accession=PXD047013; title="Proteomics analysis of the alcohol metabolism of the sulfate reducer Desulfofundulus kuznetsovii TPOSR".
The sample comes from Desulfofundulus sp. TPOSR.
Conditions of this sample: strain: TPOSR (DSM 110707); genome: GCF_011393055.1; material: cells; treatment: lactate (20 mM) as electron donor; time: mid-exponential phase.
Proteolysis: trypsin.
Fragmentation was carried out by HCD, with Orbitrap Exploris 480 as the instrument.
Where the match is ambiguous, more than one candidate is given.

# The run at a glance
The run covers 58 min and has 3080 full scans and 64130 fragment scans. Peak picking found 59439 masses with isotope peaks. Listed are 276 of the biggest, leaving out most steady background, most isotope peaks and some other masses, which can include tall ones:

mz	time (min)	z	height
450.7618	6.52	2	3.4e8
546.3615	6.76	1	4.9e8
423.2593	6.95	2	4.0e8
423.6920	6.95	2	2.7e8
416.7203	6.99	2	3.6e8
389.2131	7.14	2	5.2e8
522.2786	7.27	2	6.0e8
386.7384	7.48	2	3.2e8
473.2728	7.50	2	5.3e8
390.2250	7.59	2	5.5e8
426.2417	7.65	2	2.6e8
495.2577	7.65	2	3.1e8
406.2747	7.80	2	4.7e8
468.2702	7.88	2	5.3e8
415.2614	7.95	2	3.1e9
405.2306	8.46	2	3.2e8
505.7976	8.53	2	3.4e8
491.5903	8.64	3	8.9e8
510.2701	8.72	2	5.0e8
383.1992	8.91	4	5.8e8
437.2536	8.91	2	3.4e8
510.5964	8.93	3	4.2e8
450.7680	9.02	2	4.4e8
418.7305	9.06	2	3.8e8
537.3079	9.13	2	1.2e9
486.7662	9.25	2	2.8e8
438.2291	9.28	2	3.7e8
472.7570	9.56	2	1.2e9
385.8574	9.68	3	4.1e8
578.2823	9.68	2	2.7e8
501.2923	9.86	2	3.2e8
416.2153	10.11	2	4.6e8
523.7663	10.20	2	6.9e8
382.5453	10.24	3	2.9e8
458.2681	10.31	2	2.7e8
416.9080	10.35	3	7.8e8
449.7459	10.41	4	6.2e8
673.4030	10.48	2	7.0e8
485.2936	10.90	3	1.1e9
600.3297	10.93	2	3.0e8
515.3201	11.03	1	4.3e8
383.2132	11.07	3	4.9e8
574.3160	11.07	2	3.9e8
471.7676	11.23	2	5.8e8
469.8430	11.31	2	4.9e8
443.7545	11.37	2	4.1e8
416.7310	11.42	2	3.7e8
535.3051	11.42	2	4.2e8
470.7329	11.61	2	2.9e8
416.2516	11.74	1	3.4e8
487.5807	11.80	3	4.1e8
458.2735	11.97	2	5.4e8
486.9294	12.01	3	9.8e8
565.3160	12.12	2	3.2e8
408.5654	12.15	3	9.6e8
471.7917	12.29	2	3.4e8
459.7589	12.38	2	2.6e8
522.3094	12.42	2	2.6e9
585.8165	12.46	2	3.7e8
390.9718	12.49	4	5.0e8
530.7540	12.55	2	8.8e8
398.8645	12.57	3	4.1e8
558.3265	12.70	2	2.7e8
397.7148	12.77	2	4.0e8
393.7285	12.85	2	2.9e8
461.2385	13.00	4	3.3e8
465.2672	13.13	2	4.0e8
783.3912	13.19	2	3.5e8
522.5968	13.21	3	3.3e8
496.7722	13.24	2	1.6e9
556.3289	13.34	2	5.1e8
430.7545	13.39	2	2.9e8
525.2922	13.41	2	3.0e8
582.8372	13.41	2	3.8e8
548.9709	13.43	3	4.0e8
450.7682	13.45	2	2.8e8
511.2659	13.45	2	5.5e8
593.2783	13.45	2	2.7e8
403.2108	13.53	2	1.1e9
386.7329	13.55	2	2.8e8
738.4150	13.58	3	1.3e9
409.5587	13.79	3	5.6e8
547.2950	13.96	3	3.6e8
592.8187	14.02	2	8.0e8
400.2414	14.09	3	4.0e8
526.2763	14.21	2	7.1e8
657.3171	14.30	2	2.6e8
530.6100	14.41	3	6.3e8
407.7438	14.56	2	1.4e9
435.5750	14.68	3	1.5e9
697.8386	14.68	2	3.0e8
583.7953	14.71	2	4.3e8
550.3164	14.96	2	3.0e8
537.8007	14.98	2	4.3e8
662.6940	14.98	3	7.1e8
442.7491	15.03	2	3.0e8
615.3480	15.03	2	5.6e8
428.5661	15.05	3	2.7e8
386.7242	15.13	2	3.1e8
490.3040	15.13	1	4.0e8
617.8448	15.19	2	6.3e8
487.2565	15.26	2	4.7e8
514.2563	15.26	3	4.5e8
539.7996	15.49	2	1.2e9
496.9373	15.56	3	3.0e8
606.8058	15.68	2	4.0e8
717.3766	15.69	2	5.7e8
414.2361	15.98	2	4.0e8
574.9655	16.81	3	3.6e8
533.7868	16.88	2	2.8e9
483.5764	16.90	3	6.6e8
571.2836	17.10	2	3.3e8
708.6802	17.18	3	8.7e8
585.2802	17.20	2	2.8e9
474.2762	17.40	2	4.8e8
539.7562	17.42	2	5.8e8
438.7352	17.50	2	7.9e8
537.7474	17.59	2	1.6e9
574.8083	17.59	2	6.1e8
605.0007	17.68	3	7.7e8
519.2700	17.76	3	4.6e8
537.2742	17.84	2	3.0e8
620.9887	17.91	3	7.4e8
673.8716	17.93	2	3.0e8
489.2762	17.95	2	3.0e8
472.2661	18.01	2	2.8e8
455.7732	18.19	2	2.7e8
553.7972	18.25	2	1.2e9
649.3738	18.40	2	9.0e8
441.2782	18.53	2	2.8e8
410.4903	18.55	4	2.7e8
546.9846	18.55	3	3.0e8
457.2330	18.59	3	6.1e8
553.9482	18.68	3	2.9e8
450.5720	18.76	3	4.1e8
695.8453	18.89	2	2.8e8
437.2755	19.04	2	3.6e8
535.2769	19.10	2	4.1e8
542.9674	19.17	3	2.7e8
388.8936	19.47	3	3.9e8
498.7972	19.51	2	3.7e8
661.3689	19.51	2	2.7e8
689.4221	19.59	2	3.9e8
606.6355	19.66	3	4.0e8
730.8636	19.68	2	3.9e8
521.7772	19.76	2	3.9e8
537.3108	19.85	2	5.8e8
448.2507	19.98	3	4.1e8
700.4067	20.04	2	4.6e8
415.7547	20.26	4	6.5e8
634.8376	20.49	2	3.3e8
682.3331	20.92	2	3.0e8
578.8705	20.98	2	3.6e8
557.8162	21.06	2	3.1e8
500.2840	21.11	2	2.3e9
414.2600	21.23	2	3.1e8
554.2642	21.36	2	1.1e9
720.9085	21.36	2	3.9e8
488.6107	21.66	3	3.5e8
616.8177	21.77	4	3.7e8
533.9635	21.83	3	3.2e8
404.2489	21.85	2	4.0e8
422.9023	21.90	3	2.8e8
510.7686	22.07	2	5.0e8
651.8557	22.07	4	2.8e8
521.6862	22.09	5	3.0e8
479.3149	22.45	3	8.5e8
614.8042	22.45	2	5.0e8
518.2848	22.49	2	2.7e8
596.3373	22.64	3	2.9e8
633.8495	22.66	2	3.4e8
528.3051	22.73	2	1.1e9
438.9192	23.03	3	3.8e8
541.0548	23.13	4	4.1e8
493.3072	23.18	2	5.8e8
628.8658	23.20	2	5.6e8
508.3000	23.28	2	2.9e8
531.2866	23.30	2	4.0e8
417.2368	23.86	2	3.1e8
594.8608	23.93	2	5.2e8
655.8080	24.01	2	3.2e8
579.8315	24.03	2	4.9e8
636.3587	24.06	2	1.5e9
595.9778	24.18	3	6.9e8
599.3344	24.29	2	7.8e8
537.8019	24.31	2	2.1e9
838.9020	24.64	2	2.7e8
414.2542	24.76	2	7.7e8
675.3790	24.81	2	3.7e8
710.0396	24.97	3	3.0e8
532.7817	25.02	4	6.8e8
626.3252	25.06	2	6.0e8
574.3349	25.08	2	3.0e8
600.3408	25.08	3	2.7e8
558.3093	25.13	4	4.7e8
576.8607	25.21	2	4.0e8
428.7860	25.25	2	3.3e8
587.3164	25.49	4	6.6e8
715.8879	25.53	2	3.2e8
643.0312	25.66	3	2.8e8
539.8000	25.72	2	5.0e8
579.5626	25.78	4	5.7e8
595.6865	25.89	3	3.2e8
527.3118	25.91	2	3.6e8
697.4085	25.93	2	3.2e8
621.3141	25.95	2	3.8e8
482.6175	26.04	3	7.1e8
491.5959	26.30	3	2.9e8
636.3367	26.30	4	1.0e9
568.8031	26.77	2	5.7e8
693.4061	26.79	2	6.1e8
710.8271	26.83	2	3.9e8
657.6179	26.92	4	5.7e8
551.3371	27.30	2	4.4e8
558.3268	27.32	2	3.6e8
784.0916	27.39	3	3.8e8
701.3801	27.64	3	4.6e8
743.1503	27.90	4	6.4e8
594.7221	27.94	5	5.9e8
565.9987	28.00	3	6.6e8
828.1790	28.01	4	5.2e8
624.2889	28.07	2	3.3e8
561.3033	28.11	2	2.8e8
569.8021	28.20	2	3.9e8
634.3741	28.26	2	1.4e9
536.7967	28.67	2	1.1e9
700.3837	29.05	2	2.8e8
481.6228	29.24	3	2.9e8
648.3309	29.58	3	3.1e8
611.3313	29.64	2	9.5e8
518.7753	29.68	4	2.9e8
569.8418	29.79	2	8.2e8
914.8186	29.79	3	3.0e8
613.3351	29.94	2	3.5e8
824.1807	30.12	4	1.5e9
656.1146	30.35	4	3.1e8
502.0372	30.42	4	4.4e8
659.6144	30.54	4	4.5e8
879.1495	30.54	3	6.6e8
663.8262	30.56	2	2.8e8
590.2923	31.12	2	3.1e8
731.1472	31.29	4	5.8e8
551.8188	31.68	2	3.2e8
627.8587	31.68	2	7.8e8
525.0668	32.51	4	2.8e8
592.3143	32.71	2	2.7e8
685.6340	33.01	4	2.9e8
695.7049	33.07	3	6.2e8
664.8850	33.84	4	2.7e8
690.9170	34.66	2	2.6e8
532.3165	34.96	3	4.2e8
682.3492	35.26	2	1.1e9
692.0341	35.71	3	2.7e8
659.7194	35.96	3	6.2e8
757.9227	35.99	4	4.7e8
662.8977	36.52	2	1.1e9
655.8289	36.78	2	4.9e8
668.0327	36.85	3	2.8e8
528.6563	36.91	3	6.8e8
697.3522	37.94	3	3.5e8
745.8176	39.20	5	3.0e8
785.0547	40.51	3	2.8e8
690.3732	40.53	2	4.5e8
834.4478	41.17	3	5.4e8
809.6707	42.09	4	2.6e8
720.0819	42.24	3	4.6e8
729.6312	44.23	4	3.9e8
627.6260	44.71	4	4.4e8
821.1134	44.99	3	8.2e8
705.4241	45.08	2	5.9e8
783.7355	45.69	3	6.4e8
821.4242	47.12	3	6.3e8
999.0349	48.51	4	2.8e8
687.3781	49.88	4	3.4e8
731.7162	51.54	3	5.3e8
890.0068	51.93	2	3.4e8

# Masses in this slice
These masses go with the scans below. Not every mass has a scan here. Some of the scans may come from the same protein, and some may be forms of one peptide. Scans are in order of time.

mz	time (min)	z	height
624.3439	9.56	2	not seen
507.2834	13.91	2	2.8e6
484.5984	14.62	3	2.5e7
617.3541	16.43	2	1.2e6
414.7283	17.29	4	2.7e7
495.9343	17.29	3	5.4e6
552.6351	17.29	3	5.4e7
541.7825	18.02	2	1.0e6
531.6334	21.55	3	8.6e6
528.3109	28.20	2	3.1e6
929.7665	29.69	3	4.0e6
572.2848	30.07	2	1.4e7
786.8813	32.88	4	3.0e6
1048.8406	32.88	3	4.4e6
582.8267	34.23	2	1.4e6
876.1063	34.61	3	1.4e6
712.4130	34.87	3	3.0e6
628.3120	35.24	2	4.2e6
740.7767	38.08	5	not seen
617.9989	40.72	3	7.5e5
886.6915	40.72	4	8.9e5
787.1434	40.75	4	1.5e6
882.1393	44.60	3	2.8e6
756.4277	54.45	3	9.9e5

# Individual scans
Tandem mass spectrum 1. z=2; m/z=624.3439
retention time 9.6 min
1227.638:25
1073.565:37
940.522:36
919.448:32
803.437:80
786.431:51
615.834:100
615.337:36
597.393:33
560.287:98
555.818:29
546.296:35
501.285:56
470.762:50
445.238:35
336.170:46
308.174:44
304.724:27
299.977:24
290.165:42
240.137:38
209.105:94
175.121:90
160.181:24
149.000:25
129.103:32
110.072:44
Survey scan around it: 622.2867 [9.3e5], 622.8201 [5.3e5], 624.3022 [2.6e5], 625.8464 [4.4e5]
Annotated peaks: 110.072 imm H; 175.121 y1; 209.105 b2; 290.165 b3-H2O; 308.174 b3; 445.238 b4; 470.762 y7^2; 555.818 y9^2; 615.337 prec-H2O^2; 615.834 prec-NH3^2; 786.431 y6-NH3; 940.522 y7; 1073.565 b9
Plausible peptides:
- HAVHPVEFRR	98%
From: a variant or close relative of Isoleucine--tRNA ligase (ileS, A0A1M6CHS0, Desulfofundulus thermosubterraneus)

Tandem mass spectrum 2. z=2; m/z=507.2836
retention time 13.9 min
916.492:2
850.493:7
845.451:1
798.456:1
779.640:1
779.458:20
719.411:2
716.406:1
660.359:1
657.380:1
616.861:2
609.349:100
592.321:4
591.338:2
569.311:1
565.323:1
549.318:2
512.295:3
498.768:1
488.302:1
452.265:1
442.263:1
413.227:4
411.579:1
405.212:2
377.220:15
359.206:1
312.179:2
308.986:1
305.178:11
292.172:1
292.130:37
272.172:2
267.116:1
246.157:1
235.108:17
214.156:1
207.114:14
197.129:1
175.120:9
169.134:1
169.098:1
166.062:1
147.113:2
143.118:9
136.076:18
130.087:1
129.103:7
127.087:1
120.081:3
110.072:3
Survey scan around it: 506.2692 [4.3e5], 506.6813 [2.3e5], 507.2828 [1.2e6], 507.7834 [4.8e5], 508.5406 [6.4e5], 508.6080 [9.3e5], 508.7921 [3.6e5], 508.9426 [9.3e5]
Annotated peaks: 110.072 imm H; 136.076 imm Y; 169.134 PV-CO internal; 175.120 y1; 197.129 PV internal; 207.114 a2; 235.108 b2; 292.130 b3; 305.178 y5^2; 312.179 y2; 377.220 a4; 405.212 b4; 413.227 y3; 498.768 prec-NH3^2; 512.295 y4; 591.338 y5-H2O; 592.321 y5-NH3; 609.349 y5; 779.458 y7; 850.493 y8
Plausible peptides:
- YAGIPVTHR	99%
From: uroporphyrinogen-III C-methyltransferase (SAMN02745219_03068, A0A1M6L736, Desulfofundulus thermosubterraneus)

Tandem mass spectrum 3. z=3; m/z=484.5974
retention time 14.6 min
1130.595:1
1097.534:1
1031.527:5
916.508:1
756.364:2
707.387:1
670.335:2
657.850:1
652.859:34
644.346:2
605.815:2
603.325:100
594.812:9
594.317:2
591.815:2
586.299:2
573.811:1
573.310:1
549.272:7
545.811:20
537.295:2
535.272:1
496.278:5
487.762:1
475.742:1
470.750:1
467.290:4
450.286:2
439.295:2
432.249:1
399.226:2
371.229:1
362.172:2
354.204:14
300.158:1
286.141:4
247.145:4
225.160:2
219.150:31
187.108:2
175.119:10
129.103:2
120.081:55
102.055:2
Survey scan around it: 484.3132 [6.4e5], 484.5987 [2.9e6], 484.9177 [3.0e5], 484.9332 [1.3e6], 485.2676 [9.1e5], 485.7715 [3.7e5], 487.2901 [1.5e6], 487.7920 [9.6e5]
Annotated peaks: 102.055 imm E; 120.081 imm F; 175.119 y1; 219.150 a2; 247.145 b2; 362.172 b3; 432.249 y6^2; 450.286 y3; 487.762 y7-NH3^2; 496.278 y7^2; 537.295 y8-NH3^2; 545.811 y8^2; 594.317 y9-H2O^2; 594.812 y9-NH3^2; 603.325 y9^2; 644.346 y10-NH3^2; 652.859 y10^2; 707.387 y5
Plausible peptides:
- FVDVQRQEFKR	99%
From: Isoleucine--tRNA ligase (ileS, A0A1M6CHS0, Desulfofundulus thermosubterraneus)

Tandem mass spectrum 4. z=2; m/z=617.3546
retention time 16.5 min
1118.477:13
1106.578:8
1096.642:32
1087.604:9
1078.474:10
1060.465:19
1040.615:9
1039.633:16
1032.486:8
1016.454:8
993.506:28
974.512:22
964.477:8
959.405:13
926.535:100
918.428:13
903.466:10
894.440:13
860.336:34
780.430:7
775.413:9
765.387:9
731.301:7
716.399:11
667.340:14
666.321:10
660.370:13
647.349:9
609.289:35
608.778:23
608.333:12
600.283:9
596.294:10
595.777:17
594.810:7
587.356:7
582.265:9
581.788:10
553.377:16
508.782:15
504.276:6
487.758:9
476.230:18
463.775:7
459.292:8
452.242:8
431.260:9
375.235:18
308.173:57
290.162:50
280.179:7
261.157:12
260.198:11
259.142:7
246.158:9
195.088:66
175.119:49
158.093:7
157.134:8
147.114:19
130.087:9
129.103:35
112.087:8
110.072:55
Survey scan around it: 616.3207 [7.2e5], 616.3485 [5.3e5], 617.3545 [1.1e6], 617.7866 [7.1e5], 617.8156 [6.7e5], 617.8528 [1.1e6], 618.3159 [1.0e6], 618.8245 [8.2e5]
Annotated peaks: 110.072 imm H; 129.103 y1-H2O; 130.087 y1-NH3; 147.114 y1; 195.088 b2; 260.198 y2; 280.179 a3; 290.162 b3-H2O; 308.173 b3; 452.242 b8^2; 459.292 y4; 463.775 y8^2; 487.758 b9^2; 587.356 y5; 647.349 b6; 667.340 PIEQQA internal; 716.399 y6; 775.413 b7; 903.466 b8; 926.535 y8; 974.512 b9; 1039.633 y9; 1087.604 b10; 1096.642 y10
Plausible peptides:
- HGLPIEQQAIK	99%
From: Isoleucine--tRNA ligase (ileS, A0A1M6CHS0, Desulfofundulus thermosubterraneus)

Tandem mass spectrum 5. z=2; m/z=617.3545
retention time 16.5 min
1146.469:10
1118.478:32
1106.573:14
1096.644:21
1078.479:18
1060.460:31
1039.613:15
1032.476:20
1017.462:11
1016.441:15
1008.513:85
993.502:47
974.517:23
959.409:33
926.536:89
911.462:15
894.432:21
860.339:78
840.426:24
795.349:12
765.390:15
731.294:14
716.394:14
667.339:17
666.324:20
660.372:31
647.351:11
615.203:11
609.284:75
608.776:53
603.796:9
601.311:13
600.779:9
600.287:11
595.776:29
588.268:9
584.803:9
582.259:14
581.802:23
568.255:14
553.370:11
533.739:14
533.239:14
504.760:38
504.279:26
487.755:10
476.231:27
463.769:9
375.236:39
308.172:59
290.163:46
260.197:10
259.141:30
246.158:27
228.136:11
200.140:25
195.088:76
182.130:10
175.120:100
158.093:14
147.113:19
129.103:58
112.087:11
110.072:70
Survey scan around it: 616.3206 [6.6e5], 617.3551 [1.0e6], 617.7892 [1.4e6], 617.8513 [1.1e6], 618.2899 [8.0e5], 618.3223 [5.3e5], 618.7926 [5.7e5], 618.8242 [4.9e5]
The same precursor as scan 4 and at about the same time. Recurring here: that scan's b9^2, y1, y2, y6, y8, y8^2, y9 and y10.
Annotated peaks: 110.072 imm H; 129.103 y1-H2O; 147.113 y1; 195.088 b2; 260.197 y2; 290.163 b3-H2O; 308.172 b3; 463.769 y8^2; 487.755 b9^2; 647.351 b6; 667.339 PIEQQA internal; 716.394 y6; 926.536 y8; 1039.613 y9; 1096.644 y10
Plausible peptides:
- HGLPIEQQAIK	99%
From: Isoleucine--tRNA ligase (ileS, A0A1M6CHS0, Desulfofundulus thermosubterraneus)

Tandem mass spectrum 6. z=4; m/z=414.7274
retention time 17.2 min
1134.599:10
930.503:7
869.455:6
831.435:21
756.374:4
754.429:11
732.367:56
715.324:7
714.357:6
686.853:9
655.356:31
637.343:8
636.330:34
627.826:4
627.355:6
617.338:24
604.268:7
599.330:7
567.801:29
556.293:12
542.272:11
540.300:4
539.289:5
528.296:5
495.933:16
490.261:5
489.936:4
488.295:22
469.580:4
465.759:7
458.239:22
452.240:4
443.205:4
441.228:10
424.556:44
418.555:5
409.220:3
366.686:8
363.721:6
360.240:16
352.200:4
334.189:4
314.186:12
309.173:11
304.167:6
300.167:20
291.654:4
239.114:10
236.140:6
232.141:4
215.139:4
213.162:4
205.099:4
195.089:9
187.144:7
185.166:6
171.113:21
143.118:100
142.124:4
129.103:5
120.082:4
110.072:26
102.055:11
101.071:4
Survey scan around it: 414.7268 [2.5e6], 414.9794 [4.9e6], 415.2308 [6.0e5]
Annotated peaks: 101.071 imm Q; 102.055 imm E; 110.072 imm H; 120.082 imm F; 129.103 y1-H2O; 143.118 a2; 171.113 b2; 185.166 VL-CO internal; 187.144 LT-CO internal; 195.089 HG internal; 205.099 GF internal; 213.162 VL internal; 215.139 LT internal; 236.140 y4-NH3^2; 239.114 TH internal; 300.167 y5-H2O^2; 304.167 GFV internal; 309.173 y5^2; 334.189 LTH-H2O internal; 352.200 LTH internal; 360.240 y3; 366.686 y6^2; 409.220 LTHG internal; 424.556 y11^3; 441.228 HGFV internal; 443.205 THGF internal; 458.239 y12^3; 465.759 y8^2; 488.295 y4; 495.933 y13^3; 539.289 y9^2; 567.801 y10^2; 599.330 y5-H2O; 617.338 y5; 636.330 y11^2; 686.853 y12^2; 714.357 y6-H2O; 732.367 y6; 831.435 y7; 930.503 y8; 1134.599 y10
Plausible peptides:
- AVLTHGFVVDEQGRK	99%
From: Isoleucine--tRNA ligase (ileS, A0A1M6CHS0, Desulfofundulus thermosubterraneus)

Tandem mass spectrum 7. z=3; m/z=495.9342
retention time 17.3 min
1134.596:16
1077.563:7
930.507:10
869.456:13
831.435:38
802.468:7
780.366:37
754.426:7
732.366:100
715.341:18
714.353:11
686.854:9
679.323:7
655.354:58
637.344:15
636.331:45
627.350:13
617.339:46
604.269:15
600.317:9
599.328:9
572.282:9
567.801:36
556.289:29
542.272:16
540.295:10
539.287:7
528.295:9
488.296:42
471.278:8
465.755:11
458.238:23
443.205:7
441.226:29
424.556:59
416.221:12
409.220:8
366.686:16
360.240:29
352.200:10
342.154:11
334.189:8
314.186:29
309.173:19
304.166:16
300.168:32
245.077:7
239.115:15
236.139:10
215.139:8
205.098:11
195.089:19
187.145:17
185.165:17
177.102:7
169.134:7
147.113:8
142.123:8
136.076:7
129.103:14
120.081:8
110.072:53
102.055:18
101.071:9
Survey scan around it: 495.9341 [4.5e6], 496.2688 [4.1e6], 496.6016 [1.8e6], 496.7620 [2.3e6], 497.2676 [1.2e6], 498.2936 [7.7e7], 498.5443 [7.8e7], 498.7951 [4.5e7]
Against scan 6, the neutral mass is about 170.10 Da lighter. The two peak together, so the shorter may have broken off the longer in the ion source. Shared peaks include scan 6's y8^2, y9^2, y10, y10^2, y11^2, y11^3, y12^2 and y12^3.
Annotated peaks: 101.071 imm Q; 102.055 imm E; 110.072 imm H; 120.081 imm F; 129.103 y1-H2O; 147.113 y1; 177.102 GF-CO internal; 187.145 a2; 195.089 HG internal; 205.098 GF internal; 215.139 b2; 236.139 y4-NH3^2; 239.115 TH internal; 245.077 DE internal; 300.168 y5-H2O^2; 304.166 GFV internal; 309.173 y5^2; 334.189 b3-H2O; 342.154 HGF internal; 352.200 b3; 360.240 y3; 366.686 y6^2; 409.220 b4; 416.221 y7^2; 424.556 y11^3; 441.226 HGFV internal; 443.205 THGF internal; 458.238 y12^3; 465.755 y8^2; 488.296 y4; 528.295 a5; 539.287 y9^2; 556.289 b5; 567.801 y10^2; 599.328 y5-H2O; 600.317 y5-NH3; 617.339 y5; 636.331 y11^2; 637.344 b6-H2O; 655.354 b6; 686.854 y12^2; 714.353 y6-H2O; 715.341 y6-NH3; 732.366 y6; 754.426 b7; 831.435 y7; 869.456 b8; 930.507 y8; 1077.563 y9; 1134.596 y10
Plausible peptides:
- LTHGFVVDEQGRK	99%
From: Isoleucine--tRNA ligase (ileS, A0A1M6CHS0, Desulfofundulus thermosubterraneus)

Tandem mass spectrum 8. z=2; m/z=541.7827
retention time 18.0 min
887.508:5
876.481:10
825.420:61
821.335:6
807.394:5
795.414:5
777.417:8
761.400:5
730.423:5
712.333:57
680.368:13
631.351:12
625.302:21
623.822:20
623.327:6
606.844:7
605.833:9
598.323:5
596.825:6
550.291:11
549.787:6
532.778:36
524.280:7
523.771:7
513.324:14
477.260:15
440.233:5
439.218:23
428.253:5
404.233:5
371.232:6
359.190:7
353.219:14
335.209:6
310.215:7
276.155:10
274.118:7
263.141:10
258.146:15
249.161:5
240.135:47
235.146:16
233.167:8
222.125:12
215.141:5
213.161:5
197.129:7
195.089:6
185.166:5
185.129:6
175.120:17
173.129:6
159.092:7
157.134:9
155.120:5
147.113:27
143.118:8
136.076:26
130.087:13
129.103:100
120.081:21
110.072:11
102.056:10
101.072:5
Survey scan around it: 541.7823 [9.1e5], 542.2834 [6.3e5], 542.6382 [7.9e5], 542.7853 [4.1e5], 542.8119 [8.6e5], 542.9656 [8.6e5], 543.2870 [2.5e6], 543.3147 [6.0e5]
Annotated peaks: 102.056 a1; 129.103 y1-H2O; 130.087 y1-NH3; 136.076 imm Y; 147.113 y1; 159.092 imm W; 240.135 b2-H2O; 258.146 b2; 274.118 SW internal; 276.155 y2; 353.219 b3-H2O; 371.232 b3; 439.218 y3; 477.260 y7^2; 532.778 prec-H2O^2; 625.302 y4; 712.333 y5; 807.394 b6; 825.420 y6
Plausible peptides:
- EKLSWYEK	99%
From: uroporphyrinogen-III C-methyltransferase (SAMN02745219_03068, A0A1M6L736, Desulfofundulus thermosubterraneus)

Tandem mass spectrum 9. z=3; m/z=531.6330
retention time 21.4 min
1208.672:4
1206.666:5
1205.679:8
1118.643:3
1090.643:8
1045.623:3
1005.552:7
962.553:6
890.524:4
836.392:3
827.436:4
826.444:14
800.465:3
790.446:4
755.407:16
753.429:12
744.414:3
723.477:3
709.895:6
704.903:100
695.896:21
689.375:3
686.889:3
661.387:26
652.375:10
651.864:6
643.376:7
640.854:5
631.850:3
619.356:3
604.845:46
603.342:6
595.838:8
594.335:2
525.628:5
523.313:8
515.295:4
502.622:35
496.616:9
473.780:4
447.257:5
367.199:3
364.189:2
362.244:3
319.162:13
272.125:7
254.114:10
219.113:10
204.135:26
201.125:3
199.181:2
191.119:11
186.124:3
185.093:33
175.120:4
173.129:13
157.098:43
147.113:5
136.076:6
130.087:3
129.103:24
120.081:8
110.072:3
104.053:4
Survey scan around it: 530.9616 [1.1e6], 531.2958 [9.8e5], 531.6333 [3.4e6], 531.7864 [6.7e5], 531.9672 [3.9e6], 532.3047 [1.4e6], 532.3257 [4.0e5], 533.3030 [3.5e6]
Annotated peaks: 120.081 imm F; 129.103 y1-H2O; 130.087 y1-NH3; 136.076 imm Y; 147.113 y1; 157.098 a2; 173.129 SI-CO internal; 185.093 b2; 186.124 y2-H2O; 201.125 SI internal; 204.135 y2; 254.114 b3-H2O; 272.125 b3; 319.162 y3; 364.189 SIY internal; 367.199 b4-H2O; 447.257 y4; 473.780 y8^2; 502.622 y13^3; 523.313 y9^2; 525.628 prec-H2O^3; 595.838 y10-H2O^2; 604.845 y10^2; 643.376 y6; 652.375 y11-H2O^2; 661.387 y11^2; 695.896 y12-H2O^2; 704.903 y12^2; 753.429 y13^2; 790.446 y7; 1045.623 y9; 1208.672 y10
Plausible peptides:
- SPSIYVRFPVKDGK	99%
From: Isoleucine--tRNA ligase (ileS, A0A1M6CHS0, Desulfofundulus thermosubterraneus)

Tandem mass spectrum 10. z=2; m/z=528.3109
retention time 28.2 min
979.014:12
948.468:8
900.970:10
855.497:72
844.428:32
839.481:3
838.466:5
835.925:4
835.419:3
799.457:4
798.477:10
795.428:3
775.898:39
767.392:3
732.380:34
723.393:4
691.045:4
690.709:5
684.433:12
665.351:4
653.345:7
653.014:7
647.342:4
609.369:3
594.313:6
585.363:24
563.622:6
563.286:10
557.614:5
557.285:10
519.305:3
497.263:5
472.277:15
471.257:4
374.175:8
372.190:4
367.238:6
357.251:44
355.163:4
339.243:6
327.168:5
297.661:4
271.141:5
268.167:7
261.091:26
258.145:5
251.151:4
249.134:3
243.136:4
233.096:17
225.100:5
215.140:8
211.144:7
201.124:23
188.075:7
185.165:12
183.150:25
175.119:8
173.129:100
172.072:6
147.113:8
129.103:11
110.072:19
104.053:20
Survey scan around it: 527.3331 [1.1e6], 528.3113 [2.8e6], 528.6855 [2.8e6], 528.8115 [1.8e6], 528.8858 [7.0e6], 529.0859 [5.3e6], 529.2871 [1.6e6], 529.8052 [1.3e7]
Annotated peaks: 129.103 y1-H2O; 147.113 y1; 172.072 GN internal; 173.129 a2; 183.150 PL-CO internal; 201.124 b2; 211.144 PL internal; 258.145 b3; 271.141 GNV internal; 339.243 y3-H2O; 355.163 b4-NH3; 357.251 y3; 372.190 b4; 471.257 b5; 472.277 y4; 519.305 prec-H2O^2; 585.363 y5; 684.433 y6; 798.477 y7; 838.466 y8-NH3; 855.497 y8
Plausible peptides:
- SLGNVIDPLK	99%
From: Isoleucine--tRNA ligase (ileS, A0A1M6CHS0, Desulfofundulus thermosubterraneus)

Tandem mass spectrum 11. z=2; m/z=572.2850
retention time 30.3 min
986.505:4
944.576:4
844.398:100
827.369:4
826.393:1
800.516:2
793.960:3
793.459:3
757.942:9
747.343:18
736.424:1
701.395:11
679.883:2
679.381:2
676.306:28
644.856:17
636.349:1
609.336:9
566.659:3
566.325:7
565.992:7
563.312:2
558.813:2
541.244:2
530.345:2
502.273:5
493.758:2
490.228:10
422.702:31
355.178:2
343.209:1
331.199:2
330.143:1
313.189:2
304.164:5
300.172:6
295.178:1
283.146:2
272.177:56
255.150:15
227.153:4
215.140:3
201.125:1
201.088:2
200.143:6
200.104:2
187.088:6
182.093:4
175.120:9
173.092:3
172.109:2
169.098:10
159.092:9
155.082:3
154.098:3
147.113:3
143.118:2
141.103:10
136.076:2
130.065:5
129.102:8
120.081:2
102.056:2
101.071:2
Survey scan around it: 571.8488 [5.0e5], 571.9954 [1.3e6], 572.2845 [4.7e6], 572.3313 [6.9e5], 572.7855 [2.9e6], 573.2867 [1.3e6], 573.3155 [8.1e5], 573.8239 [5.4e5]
Annotated peaks: 102.056 imm E; 141.103 PA-CO internal; 159.092 imm W; 169.098 PA internal; 175.120 y1; 272.177 a2; 300.172 b2; 304.164 y2; 330.143 y5-NH3^2; 355.178 PAW internal; 422.702 y7^2; 490.228 y4; 541.244 PAWGE internal; 676.306 y5; 747.343 y6; 826.393 y7-H2O; 827.369 y7-NH3; 844.398 y7
Plausible peptides:
- WIPAWGEER	99%
From: Isoleucine--tRNA ligase (ileS, A0A1M6CHS0, Desulfofundulus thermosubterraneus)

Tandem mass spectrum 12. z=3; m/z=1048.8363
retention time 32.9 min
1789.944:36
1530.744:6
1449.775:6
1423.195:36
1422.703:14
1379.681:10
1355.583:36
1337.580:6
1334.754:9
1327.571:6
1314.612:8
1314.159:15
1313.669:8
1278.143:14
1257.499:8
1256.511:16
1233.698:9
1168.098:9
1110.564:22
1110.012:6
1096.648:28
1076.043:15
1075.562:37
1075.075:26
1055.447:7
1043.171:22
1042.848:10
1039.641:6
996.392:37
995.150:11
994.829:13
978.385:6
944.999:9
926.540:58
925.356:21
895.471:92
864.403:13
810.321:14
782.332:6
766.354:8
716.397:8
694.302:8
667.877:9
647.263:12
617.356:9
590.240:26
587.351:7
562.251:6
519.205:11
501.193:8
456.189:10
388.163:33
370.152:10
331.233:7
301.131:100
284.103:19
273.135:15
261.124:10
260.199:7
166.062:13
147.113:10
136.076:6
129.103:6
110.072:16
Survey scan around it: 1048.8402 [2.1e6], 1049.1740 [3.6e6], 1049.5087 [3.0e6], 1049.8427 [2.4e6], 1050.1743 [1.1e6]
Against scan 4, the neutral mass is about 1910.79 Da heavier. The peaks in common include scan 4's y1, y2, y5, y6, y8 and y10.
Annotated peaks: 110.072 imm H; 129.103 y1-H2O; 136.076 imm Y; 147.113 y1; 260.199 y2; 261.124 PY internal; 273.135 a2; 301.131 b2; 331.233 y3; 370.152 b3-H2O; 388.163 b3; 456.189 PGWD internal; 501.193 b4-H2O; 519.205 b4; 562.251 a5; 587.351 y5; 590.240 b5; 617.356 y11^2; 647.263 b6; 667.877 y12^2; 694.302 PGWDTH internal; 716.397 y6; 782.332 a7; 810.321 b7; 895.471 y16^2; 925.356 b8; 926.540 y8; 944.999 y17^2; 978.385 b9-H2O; 996.392 b9; 1042.848 prec-H2O^3; 1043.171 prec-NH3^3; 1075.075 y19^2; 1096.648 y10; 1110.012 b20^2; 1110.564 y20^2; 1168.098 y21^2; 1233.698 y11; 1256.511 b11; 1278.143 y23^2; 1313.669 y24^2; 1334.754 y12; 1337.580 b12-H2O; 1355.583 b12; 1422.703 y26^2; 1423.195 y26^2+i; 1449.775 y13; 1789.944 y16
Plausible peptides:
- YHSMAGYDAPYVPGWDTHGLPIEQQAIK	99%
From: Isoleucine--tRNA ligase (ileS, A0A1M6CHS0, Desulfofundulus thermosubterraneus)

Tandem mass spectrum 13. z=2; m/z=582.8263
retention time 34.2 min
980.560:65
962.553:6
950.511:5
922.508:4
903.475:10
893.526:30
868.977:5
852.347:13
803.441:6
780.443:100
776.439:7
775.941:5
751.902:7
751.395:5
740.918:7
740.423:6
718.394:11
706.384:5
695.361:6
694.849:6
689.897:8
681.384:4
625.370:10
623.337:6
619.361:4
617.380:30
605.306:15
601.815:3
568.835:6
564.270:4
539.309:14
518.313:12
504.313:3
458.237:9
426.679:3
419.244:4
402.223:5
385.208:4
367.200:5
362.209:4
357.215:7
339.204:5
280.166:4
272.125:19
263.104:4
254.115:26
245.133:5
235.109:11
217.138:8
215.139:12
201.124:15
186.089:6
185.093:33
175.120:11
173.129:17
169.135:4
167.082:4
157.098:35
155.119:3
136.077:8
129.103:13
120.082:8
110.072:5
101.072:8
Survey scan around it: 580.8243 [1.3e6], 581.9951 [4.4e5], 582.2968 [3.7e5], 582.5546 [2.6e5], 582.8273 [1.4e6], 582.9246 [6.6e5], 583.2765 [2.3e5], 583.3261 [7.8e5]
Relative to scan 9, the neutral mass is about 428.24 Da lighter. The peaks in common include that scan's b2 and b3. Moved by the same mass, divided by the ion's charge: that scan's y6 to 215.139 (y2 here), y7 to 362.209 (y3 here), y9 to 617.380 (y5 here), y10 to 780.443 (y6 here), y13^2 to 539.309 (y9^2 here).
Annotated peaks: 120.082 imm F; 136.077 imm Y; 157.098 a2; 167.082 b2-H2O; 173.129 SI-CO internal; 185.093 b2; 201.124 SI internal; 215.139 y2; 254.115 b3-H2O; 272.125 b3; 357.215 a4; 362.209 y3; 367.200 b4-H2O; 385.208 b4; 402.223 b7^2; 419.244 YVR internal; 518.313 y4; 539.309 y9^2; 617.380 y5; 780.443 y6; 803.441 b7; 893.526 y7; 950.511 b8; 962.553 y8-H2O; 980.560 y8
Plausible peptides:
- SPSIYVRFPV	99%
From: Isoleucine--tRNA ligase (ileS, A0A1M6CHS0, Desulfofundulus thermosubterraneus)

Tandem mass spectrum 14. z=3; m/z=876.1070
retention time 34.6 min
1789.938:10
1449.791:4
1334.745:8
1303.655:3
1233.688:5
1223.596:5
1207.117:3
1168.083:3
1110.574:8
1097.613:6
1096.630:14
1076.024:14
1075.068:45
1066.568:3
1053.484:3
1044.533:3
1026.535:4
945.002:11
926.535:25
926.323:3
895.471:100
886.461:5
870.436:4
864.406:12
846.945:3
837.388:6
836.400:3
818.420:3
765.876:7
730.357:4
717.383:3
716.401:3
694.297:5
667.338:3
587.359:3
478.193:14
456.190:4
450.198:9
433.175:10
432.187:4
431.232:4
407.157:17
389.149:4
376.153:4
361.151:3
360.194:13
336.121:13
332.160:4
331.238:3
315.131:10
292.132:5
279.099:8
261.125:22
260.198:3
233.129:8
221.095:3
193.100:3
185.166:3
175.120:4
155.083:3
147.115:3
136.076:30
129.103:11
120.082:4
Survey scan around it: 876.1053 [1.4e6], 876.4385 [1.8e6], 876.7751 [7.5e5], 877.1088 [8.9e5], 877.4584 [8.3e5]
Against scan 12, this peptide measures about 518.19 Da lighter. Recurring here: scan 12's y12, y13, y16, y16^2, y17^2, y19^2, y20^2 and y21^2. Shifted by that mass: scan 12's b7 to 292.132 (b3 here), b8 to 407.157 (b4 here), b9 to 478.193 (b5 here), b12 to 837.388 (b8 here).
Annotated peaks: 129.103 y1-H2O; 136.076 imm Y; 147.115 y1; 155.083 PG internal; 193.100 GY-CO internal; 221.095 GY internal; 233.129 PY-CO internal; 260.198 y2; 261.125 PY internal; 279.099 YD internal; 292.132 b3; 331.238 y3; 332.160 APY internal; 336.121 GYD internal; 360.194 PYV internal; 389.149 b4-H2O; 407.157 b4; 431.232 APYV internal; 450.198 a5; 456.190 PGWD internal; 478.193 b5; 587.359 y5; 694.297 PGWDTH internal; 716.401 y6; 818.420 y14^2; 837.388 b8; 846.945 y15^2; 870.436 prec-NH3^3; 886.461 y16-H2O^2; 895.471 y16^2; 926.535 y8; 945.002 y17^2; 1026.535 y18^2; 1075.068 y19^2; 1096.630 y10; 1110.574 y20^2; 1168.083 y21^2; 1233.688 y11; 1334.745 y12; 1449.791 y13; 1789.938 y16
Plausible peptides:
- AGYDAPYVPGWDTHGLPIEQQAIK	99%
From: Isoleucine--tRNA ligase (ileS, A0A1M6CHS0, Desulfofundulus thermosubterraneus)

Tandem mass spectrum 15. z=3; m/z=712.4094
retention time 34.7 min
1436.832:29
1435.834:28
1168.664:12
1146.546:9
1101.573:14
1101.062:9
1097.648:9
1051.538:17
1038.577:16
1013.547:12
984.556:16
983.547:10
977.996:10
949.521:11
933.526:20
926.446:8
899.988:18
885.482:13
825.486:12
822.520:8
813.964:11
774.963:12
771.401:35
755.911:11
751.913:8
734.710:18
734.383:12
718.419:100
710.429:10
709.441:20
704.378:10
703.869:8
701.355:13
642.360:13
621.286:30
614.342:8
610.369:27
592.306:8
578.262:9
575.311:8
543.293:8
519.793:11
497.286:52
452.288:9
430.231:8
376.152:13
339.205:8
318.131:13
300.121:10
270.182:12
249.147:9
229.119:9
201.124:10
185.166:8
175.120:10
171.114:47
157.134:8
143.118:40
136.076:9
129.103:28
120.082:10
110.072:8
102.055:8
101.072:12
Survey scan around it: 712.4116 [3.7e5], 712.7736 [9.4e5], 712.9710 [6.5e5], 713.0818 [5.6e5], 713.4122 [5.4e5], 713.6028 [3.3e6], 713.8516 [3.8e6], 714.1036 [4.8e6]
Annotated peaks: none made
Plausible peptides: no peptide assigned

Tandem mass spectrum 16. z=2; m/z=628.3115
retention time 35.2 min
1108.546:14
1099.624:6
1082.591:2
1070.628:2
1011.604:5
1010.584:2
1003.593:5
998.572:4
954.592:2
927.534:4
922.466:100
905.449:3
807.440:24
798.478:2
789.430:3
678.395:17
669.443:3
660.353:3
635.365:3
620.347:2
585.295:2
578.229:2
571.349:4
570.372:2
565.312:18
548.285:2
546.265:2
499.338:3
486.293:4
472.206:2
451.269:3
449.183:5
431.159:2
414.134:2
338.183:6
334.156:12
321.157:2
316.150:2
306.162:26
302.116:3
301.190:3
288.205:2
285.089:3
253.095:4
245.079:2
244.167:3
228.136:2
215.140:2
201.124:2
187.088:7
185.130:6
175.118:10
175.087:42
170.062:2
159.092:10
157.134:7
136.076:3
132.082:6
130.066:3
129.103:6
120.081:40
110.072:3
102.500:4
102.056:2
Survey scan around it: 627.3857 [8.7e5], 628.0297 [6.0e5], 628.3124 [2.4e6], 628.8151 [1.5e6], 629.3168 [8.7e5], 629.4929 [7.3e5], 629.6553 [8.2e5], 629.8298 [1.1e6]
Annotated peaks: 102.056 imm E; 120.081 imm F; 136.076 imm Y; 159.092 imm W; 175.118 y1; 228.136 IN internal; 245.079 DE internal; 302.116 WD internal; 306.162 a2; 321.157 y2-NH3; 334.156 b2; 338.183 y2; 431.159 WDE internal; 449.183 b3; 451.269 y3; 472.206 DEIN internal; 546.265 y8-NH3^2; 548.285 y4-NH3; 565.312 y4; 578.229 b4; 678.395 y5; 789.430 y6-H2O; 807.440 y6; 922.466 y7; 1108.546 y8
Plausible peptides:
- FWDEINIYR	99%
From: Isoleucine--tRNA ligase (ileS, A0A1M6CHS0, Desulfofundulus thermosubterraneus)

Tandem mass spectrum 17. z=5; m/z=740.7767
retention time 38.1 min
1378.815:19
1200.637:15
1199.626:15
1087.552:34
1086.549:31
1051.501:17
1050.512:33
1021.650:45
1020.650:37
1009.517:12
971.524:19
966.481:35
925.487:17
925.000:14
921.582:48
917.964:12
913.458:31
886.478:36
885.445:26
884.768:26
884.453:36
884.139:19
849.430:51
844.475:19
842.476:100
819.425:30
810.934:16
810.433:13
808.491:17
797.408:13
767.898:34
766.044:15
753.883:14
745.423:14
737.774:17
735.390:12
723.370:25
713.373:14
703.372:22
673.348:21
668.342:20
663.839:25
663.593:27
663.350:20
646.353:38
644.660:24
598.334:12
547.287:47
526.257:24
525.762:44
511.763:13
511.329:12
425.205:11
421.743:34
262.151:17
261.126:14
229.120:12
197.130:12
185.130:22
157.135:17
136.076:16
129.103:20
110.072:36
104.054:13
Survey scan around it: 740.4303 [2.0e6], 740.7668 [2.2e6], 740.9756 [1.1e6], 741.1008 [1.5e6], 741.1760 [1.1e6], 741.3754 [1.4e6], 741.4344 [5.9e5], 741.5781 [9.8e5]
Annotated peaks: 104.054 imm M; 110.072 imm H; 136.076 imm Y; 425.205 y7-NH3^2; 511.763 y9^2; 525.762 b9^2; 598.334 b6; 644.660 y17^3; 668.342 b17^3; 703.372 y13^2; 753.883 b13-H2O^2; 767.898 y14^2; 797.408 y21^3; 810.433 b14-H2O^2; 810.934 b14-H2O^2+i; 819.425 b14^2; 849.430 y15^2; 913.458 b8; 917.964 y16^2; 966.481 y17^2; 1050.512 b9
Plausible peptides:
- LGVRGDWEHPYLTLMPHYEAAQIGVFGEMARR	90%
From: Isoleucine--tRNA ligase (ileS, A0A1M6CHS0, Desulfofundulus thermosubterraneus)
Probably mixed in: ALVGKPELLVLDEPVVGLDSR/3 at m/z 740.43, with 185.130 b2; 262.151 y2; 547.287 y5; 646.353 y6; 745.423 y7; 842.476 y8; 921.582 b9; 971.524 y9; 1020.650 b10; 1086.549 y10; 1199.626 y11

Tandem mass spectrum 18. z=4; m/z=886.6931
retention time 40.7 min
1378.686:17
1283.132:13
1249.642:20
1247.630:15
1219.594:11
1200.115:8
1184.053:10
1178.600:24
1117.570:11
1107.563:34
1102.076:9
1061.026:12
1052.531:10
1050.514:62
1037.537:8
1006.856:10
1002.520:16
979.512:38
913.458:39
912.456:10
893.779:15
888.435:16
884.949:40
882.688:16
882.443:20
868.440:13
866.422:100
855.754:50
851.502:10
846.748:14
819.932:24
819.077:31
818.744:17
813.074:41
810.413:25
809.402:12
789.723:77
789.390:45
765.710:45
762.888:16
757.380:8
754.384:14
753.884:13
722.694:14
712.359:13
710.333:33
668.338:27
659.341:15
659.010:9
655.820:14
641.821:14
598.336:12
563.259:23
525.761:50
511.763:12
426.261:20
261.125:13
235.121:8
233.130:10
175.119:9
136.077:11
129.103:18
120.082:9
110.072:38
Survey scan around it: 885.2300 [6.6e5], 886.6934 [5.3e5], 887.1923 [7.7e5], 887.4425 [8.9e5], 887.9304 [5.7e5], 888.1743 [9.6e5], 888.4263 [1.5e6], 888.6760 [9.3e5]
Compared with scan 17, the neutral mass is about 156.10 Da lighter. Recurring here: that scan's b6, b8, b9, b9^2 and b17^3. Shifted by that mass, divided by the ion's charge: scan 17's y17^2 to 888.435 (y16^2 here).
Annotated peaks: 110.072 imm H; 120.082 imm F; 136.077 imm Y; 175.119 y1; 233.130 PY-CO internal; 235.121 HP internal; 261.125 PY internal; 525.761 b9^2; 563.259 y5; 598.336 b6; 655.820 b11^2; 668.338 b17^3; 710.333 y6; 712.359 b12^2; 722.694 b18^3; 753.884 b13-H2O^2; 754.384 b13-NH3^2; 762.888 b13^2; 765.710 b19^3; 789.390 b20^3; 789.723 b20^3+i; 809.402 y7; 810.413 b14-H2O^2; 813.074 b21^3; 855.754 b22^3; 866.422 y8; 882.443 prec-NH3^4; 882.688 prec-NH3^4+i; 884.949 b15^2; 888.435 y16^2; 912.456 b24^3; 913.458 b8; 979.512 y9; 1050.514 b9; 1061.026 y19^2; 1107.563 y10; 1117.570 y20^2; 1178.600 y11; 1247.630 y22^2; 1249.642 y12; 1283.132 b22^2; 1378.686 y13
Plausible peptides:
- LGVRGDWEHPYLTLMPHYEAAQIGVFGEMAR	99%
From: Isoleucine--tRNA ligase (ileS, A0A1M6CHS0, Desulfofundulus thermosubterraneus)

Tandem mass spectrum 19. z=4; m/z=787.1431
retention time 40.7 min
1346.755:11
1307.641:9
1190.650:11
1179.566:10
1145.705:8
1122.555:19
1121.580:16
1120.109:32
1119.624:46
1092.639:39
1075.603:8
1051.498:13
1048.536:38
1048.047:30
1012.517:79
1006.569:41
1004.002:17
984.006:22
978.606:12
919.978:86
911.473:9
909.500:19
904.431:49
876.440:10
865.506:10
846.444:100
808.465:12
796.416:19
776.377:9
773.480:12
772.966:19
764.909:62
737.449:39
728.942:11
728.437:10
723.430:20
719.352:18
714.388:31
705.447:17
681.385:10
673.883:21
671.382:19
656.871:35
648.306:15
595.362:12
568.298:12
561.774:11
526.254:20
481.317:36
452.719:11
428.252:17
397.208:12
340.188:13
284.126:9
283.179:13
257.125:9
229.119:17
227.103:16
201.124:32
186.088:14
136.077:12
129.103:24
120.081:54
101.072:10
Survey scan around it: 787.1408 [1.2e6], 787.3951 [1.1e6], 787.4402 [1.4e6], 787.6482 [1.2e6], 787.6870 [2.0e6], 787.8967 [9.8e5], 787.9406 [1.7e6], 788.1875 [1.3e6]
Annotated peaks: 101.072 imm Q; 120.081 imm F; 136.077 imm Y; 186.088 GQ internal; 257.125 AGQ internal; 452.719 b9^2; 526.254 b10^2; 561.774 b11^2; 648.306 b6; 656.871 y12^2; 714.388 y13^2; 719.352 b7; 764.909 y14^2; 776.377 b8; 846.444 y15^2; 876.440 y24^3; 904.431 b9; 911.473 y16-NH3^2; 919.978 y16^2; 984.006 y17^2; 1004.002 y18-NH3^2; 1012.517 y18^2; 1048.047 y19^2; 1051.498 b10; 1121.580 y20^2; 1179.566 b12
Plausible peptides:
- GRFTGEAGQFAGQFYTDANEGIIAELRAR	90%
From: Isoleucine--tRNA ligase (ileS, A0A1M6CHS0, Desulfofundulus thermosubterraneus)

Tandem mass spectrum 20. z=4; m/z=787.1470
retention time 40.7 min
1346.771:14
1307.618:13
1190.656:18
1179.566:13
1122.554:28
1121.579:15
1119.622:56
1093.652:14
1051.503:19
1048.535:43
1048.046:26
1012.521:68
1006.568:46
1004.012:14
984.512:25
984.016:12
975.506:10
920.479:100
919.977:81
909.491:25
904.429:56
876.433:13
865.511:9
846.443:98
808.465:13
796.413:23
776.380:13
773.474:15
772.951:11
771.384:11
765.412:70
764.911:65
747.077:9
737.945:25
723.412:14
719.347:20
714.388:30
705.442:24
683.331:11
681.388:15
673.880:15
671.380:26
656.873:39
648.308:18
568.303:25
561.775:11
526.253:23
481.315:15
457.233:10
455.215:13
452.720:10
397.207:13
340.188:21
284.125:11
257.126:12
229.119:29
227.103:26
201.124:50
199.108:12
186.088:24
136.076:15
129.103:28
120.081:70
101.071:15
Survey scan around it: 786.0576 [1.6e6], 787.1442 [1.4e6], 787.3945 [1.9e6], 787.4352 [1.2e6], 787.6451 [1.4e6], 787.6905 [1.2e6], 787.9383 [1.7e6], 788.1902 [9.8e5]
The same precursor as scan 19 and at about the same time. Shared peaks include that scan's y14^2, y15^2, y16^2, y17^2, y18^2, y19^2, y20^2 and y24^3.
Annotated peaks: 101.071 imm Q; 120.081 imm F; 136.076 imm Y; 186.088 GQ internal; 257.126 AGQ internal; 452.720 b9^2; 526.253 b10^2; 561.775 b11^2; 648.308 b6; 656.873 y12^2; 714.388 y13^2; 719.347 b7; 764.911 y14^2; 765.412 y14^2+i; 776.380 b8; 846.443 y15^2; 876.433 y24^3; 904.429 b9; 919.977 y16^2; 920.479 y16^2+i; 975.506 y17-NH3^2; 984.016 y17^2; 984.512 y17^2+i; 1004.012 y18-NH3^2; 1012.521 y18^2; 1048.046 y19^2; 1051.503 b10; 1121.579 y20^2; 1122.554 b11; 1179.566 b12; 1307.618 b13
Plausible peptides:
- GRFTGEAGQFAGQFYTDANEGIIAELRAR	90%
From: Isoleucine--tRNA ligase (ileS, A0A1M6CHS0, Desulfofundulus thermosubterraneus)

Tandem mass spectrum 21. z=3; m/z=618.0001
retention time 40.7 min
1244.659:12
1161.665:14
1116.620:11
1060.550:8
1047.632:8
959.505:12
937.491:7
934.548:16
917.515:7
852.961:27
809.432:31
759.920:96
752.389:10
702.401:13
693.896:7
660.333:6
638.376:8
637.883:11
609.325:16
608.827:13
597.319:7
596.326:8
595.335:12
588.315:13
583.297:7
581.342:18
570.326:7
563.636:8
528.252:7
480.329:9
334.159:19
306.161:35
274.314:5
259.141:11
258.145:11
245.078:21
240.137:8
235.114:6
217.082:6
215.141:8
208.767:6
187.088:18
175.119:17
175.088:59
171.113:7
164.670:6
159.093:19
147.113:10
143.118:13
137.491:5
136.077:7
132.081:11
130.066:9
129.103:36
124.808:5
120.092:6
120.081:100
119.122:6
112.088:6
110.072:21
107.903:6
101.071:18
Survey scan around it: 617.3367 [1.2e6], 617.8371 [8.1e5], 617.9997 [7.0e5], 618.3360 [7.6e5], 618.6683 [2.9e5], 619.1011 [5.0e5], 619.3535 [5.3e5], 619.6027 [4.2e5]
Relative to scan 16, the neutral mass is about 596.37 Da heavier. Shared peaks include that scan's b2. Moved by the same mass: that scan's y2 to 934.548 (y7 here), y3 to 1047.632 (y8 here), y4 to 1161.665 (y9 here).
Annotated peaks: 101.071 imm Q; 112.088 imm R-NH3; 120.081 imm F; 129.103 y1-H2O; 136.077 imm Y; 147.113 y1; 159.093 imm W; 217.082 DE-CO internal; 245.078 DE internal; 258.145 y2-NH3; 306.161 a2; 334.159 b2; 581.342 y9^2; 637.883 y10^2; 693.896 y11-NH3^2; 702.401 y11^2; 759.920 y12^2; 852.961 y13^2; 917.515 y7-NH3; 934.548 y7; 1047.632 y8; 1161.665 y9
Plausible peptides:
- FWDEINIYRLVQQK	99%
From: Isoleucine--tRNA ligase (ileS, A0A1M6CHS0, Desulfofundulus thermosubterraneus)

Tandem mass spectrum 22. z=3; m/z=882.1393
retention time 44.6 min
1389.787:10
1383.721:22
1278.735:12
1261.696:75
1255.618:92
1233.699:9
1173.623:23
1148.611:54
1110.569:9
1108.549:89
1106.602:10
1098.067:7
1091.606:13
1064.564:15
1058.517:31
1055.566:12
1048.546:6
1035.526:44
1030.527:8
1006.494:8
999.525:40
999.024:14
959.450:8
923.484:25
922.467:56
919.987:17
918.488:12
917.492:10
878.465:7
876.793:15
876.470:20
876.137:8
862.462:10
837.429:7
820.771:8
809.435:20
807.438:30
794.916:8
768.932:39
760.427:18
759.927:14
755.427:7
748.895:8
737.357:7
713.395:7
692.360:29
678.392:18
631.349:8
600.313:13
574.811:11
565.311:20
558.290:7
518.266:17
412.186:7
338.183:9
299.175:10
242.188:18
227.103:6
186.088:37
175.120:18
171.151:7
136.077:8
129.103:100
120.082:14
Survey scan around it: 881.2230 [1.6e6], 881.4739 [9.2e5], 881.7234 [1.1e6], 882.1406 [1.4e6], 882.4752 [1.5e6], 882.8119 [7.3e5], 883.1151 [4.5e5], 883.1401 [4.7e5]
Compared with scan 16, this peptide measures about 1388.79 Da heavier. Recurring here: scan 16's y1, y2, y4, y5, y6, y7 and y8.
Annotated peaks: 120.082 imm F; 136.077 imm Y; 175.120 y1; 186.088 b2; 227.103 EP internal; 242.188 LK internal; 299.175 b3; 338.183 y2; 518.266 b9^2; 565.311 y4; 574.811 b10^2; 631.349 b11^2; 678.392 y5; 692.360 y10^2; 737.357 PQREPE internal; 748.895 y11^2; 759.927 b13-H2O^2; 760.427 b13-NH3^2; 768.932 b13^2; 807.438 y6; 809.435 b7; 876.137 prec-H2O^3; 876.470 prec-NH3^3; 918.488 y14^2; 922.467 y7; 1035.526 b9; 1108.549 y8; 1148.611 b10; 1173.623 y18^2; 1233.699 a11; 1255.618 y9; 1261.696 b11; 1383.721 y10; 1389.787 b12
Plausible peptides:
- ANLPQREPEILKFWDEINIYR	99%
From: Isoleucine--tRNA ligase (ileS, A0A1M6CHS0, Desulfofundulus thermosubterraneus)

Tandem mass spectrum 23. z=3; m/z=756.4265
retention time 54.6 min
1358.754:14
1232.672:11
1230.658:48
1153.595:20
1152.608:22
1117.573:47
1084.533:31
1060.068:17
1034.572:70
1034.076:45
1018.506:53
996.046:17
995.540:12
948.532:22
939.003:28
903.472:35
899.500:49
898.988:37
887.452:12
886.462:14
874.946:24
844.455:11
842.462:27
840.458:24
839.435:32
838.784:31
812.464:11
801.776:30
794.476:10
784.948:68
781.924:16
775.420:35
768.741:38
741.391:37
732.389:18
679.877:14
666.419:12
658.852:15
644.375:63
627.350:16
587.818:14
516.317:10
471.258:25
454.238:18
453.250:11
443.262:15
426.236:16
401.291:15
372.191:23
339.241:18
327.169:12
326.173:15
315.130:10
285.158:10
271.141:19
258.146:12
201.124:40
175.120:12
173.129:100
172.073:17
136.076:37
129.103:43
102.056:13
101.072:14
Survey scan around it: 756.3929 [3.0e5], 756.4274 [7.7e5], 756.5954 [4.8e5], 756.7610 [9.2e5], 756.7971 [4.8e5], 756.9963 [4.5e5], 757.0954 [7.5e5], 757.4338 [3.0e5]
Annotated peaks: 101.072 imm Q; 173.129 a2; 175.120 y1; 201.124 b2; 258.146 b3; 271.141 GNV internal; 285.158 LGN internal; 326.173 DPL internal; 339.241 PLK internal; 372.191 b4; 401.291 y3; 443.262 a5; 453.250 b5-H2O; 454.238 b5-NH3; 471.258 b5; 516.317 y4; 627.350 y6-NH3; 644.375 y6; 775.420 y7; 840.458 y15-H2O^2; 886.462 y8-NH3; 898.988 y16^2; 903.472 y8; 948.532 y17^2; 1034.076 y19^2; 1034.572 y19^2+i
Plausible peptides:
- SLGNVVDPLKVIQ[Deamidated]QMGADILR	65%
- SLGNVVDPLKVIQQMGADILR with an M+1 precursor	30%
The 1 Da shift has two readings: isotope or deamidation.
From: a variant or close relative of Isoleucine--tRNA ligase (ileS, A0A1M6CHS0, Desulfofundulus thermosubterraneus)

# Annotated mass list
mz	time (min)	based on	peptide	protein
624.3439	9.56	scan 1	HAVHPVEFRR	a variant or close relative of ileS
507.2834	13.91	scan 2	YAGIPVTHR	uroporphyrinogen-III C-methyltransferase (A0A1M6L736)
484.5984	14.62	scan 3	FVDVQRQEFKR	ileS
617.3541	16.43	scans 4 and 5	HGLPIEQQAIK	ileS
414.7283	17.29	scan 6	AVLTHGFVVDEQGRK	ileS
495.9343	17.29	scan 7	LTHGFVVDEQGRK	ileS
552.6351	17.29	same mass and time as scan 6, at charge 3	AVLTHGFVVDEQGRK	ileS
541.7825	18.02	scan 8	EKLSWYEK	uroporphyrinogen-III C-methyltransferase (A0A1M6L736)
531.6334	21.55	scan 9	SPSIYVRFPVKDGK	ileS
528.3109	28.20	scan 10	SLGNVIDPLK	ileS
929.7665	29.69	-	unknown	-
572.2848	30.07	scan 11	WIPAWGEER	ileS
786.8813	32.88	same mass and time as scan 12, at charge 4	YHSMAGYDAPYVPGWDTHGLPIEQQAIK	ileS
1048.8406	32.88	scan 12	YHSMAGYDAPYVPGWDTHGLPIEQQAIK	ileS
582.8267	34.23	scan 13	SPSIYVRFPV	ileS
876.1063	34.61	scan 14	AGYDAPYVPGWDTHGLPIEQQAIK	ileS
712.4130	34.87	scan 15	unknown	-
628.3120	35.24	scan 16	FWDEINIYR	ileS
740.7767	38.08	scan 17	LGVRGDWEHPYLTLMPHYEAAQIGVFGEMARR	ileS
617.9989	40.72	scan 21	FWDEINIYRLVQQK	ileS
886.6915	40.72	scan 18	LGVRGDWEHPYLTLMPHYEAAQIGVFGEMAR	ileS
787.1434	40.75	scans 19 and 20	GRFTGEAGQFAGQFYTDANEGIIAELRAR	ileS
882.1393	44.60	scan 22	ANLPQREPEILKFWDEINIYR	ileS
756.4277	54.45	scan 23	SLGNVVDPLKVIQ[Deamidated]QMGADILR (uncertain)	a variant or close relative of ileS

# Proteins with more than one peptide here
- Scans 1, 3, 4, 5, 6, 7, 9, 10, 11, 12, 13, 14, 16, 17, 18, 19, 20, 21, 22 and 23: 18 peptides of Isoleucine--tRNA ligase (ileS, A0A1M6CHS0, Desulfofundulus thermosubterraneus) or of its close relatives.
- Scans 2 and 8: 2 peptides of uroporphyrinogen-III C-methyltransferase (SAMN02745219_03068, A0A1M6L736, Desulfofundulus thermosubterraneus). These scans cover residues 127-135 and 242-249 of its 514 residues.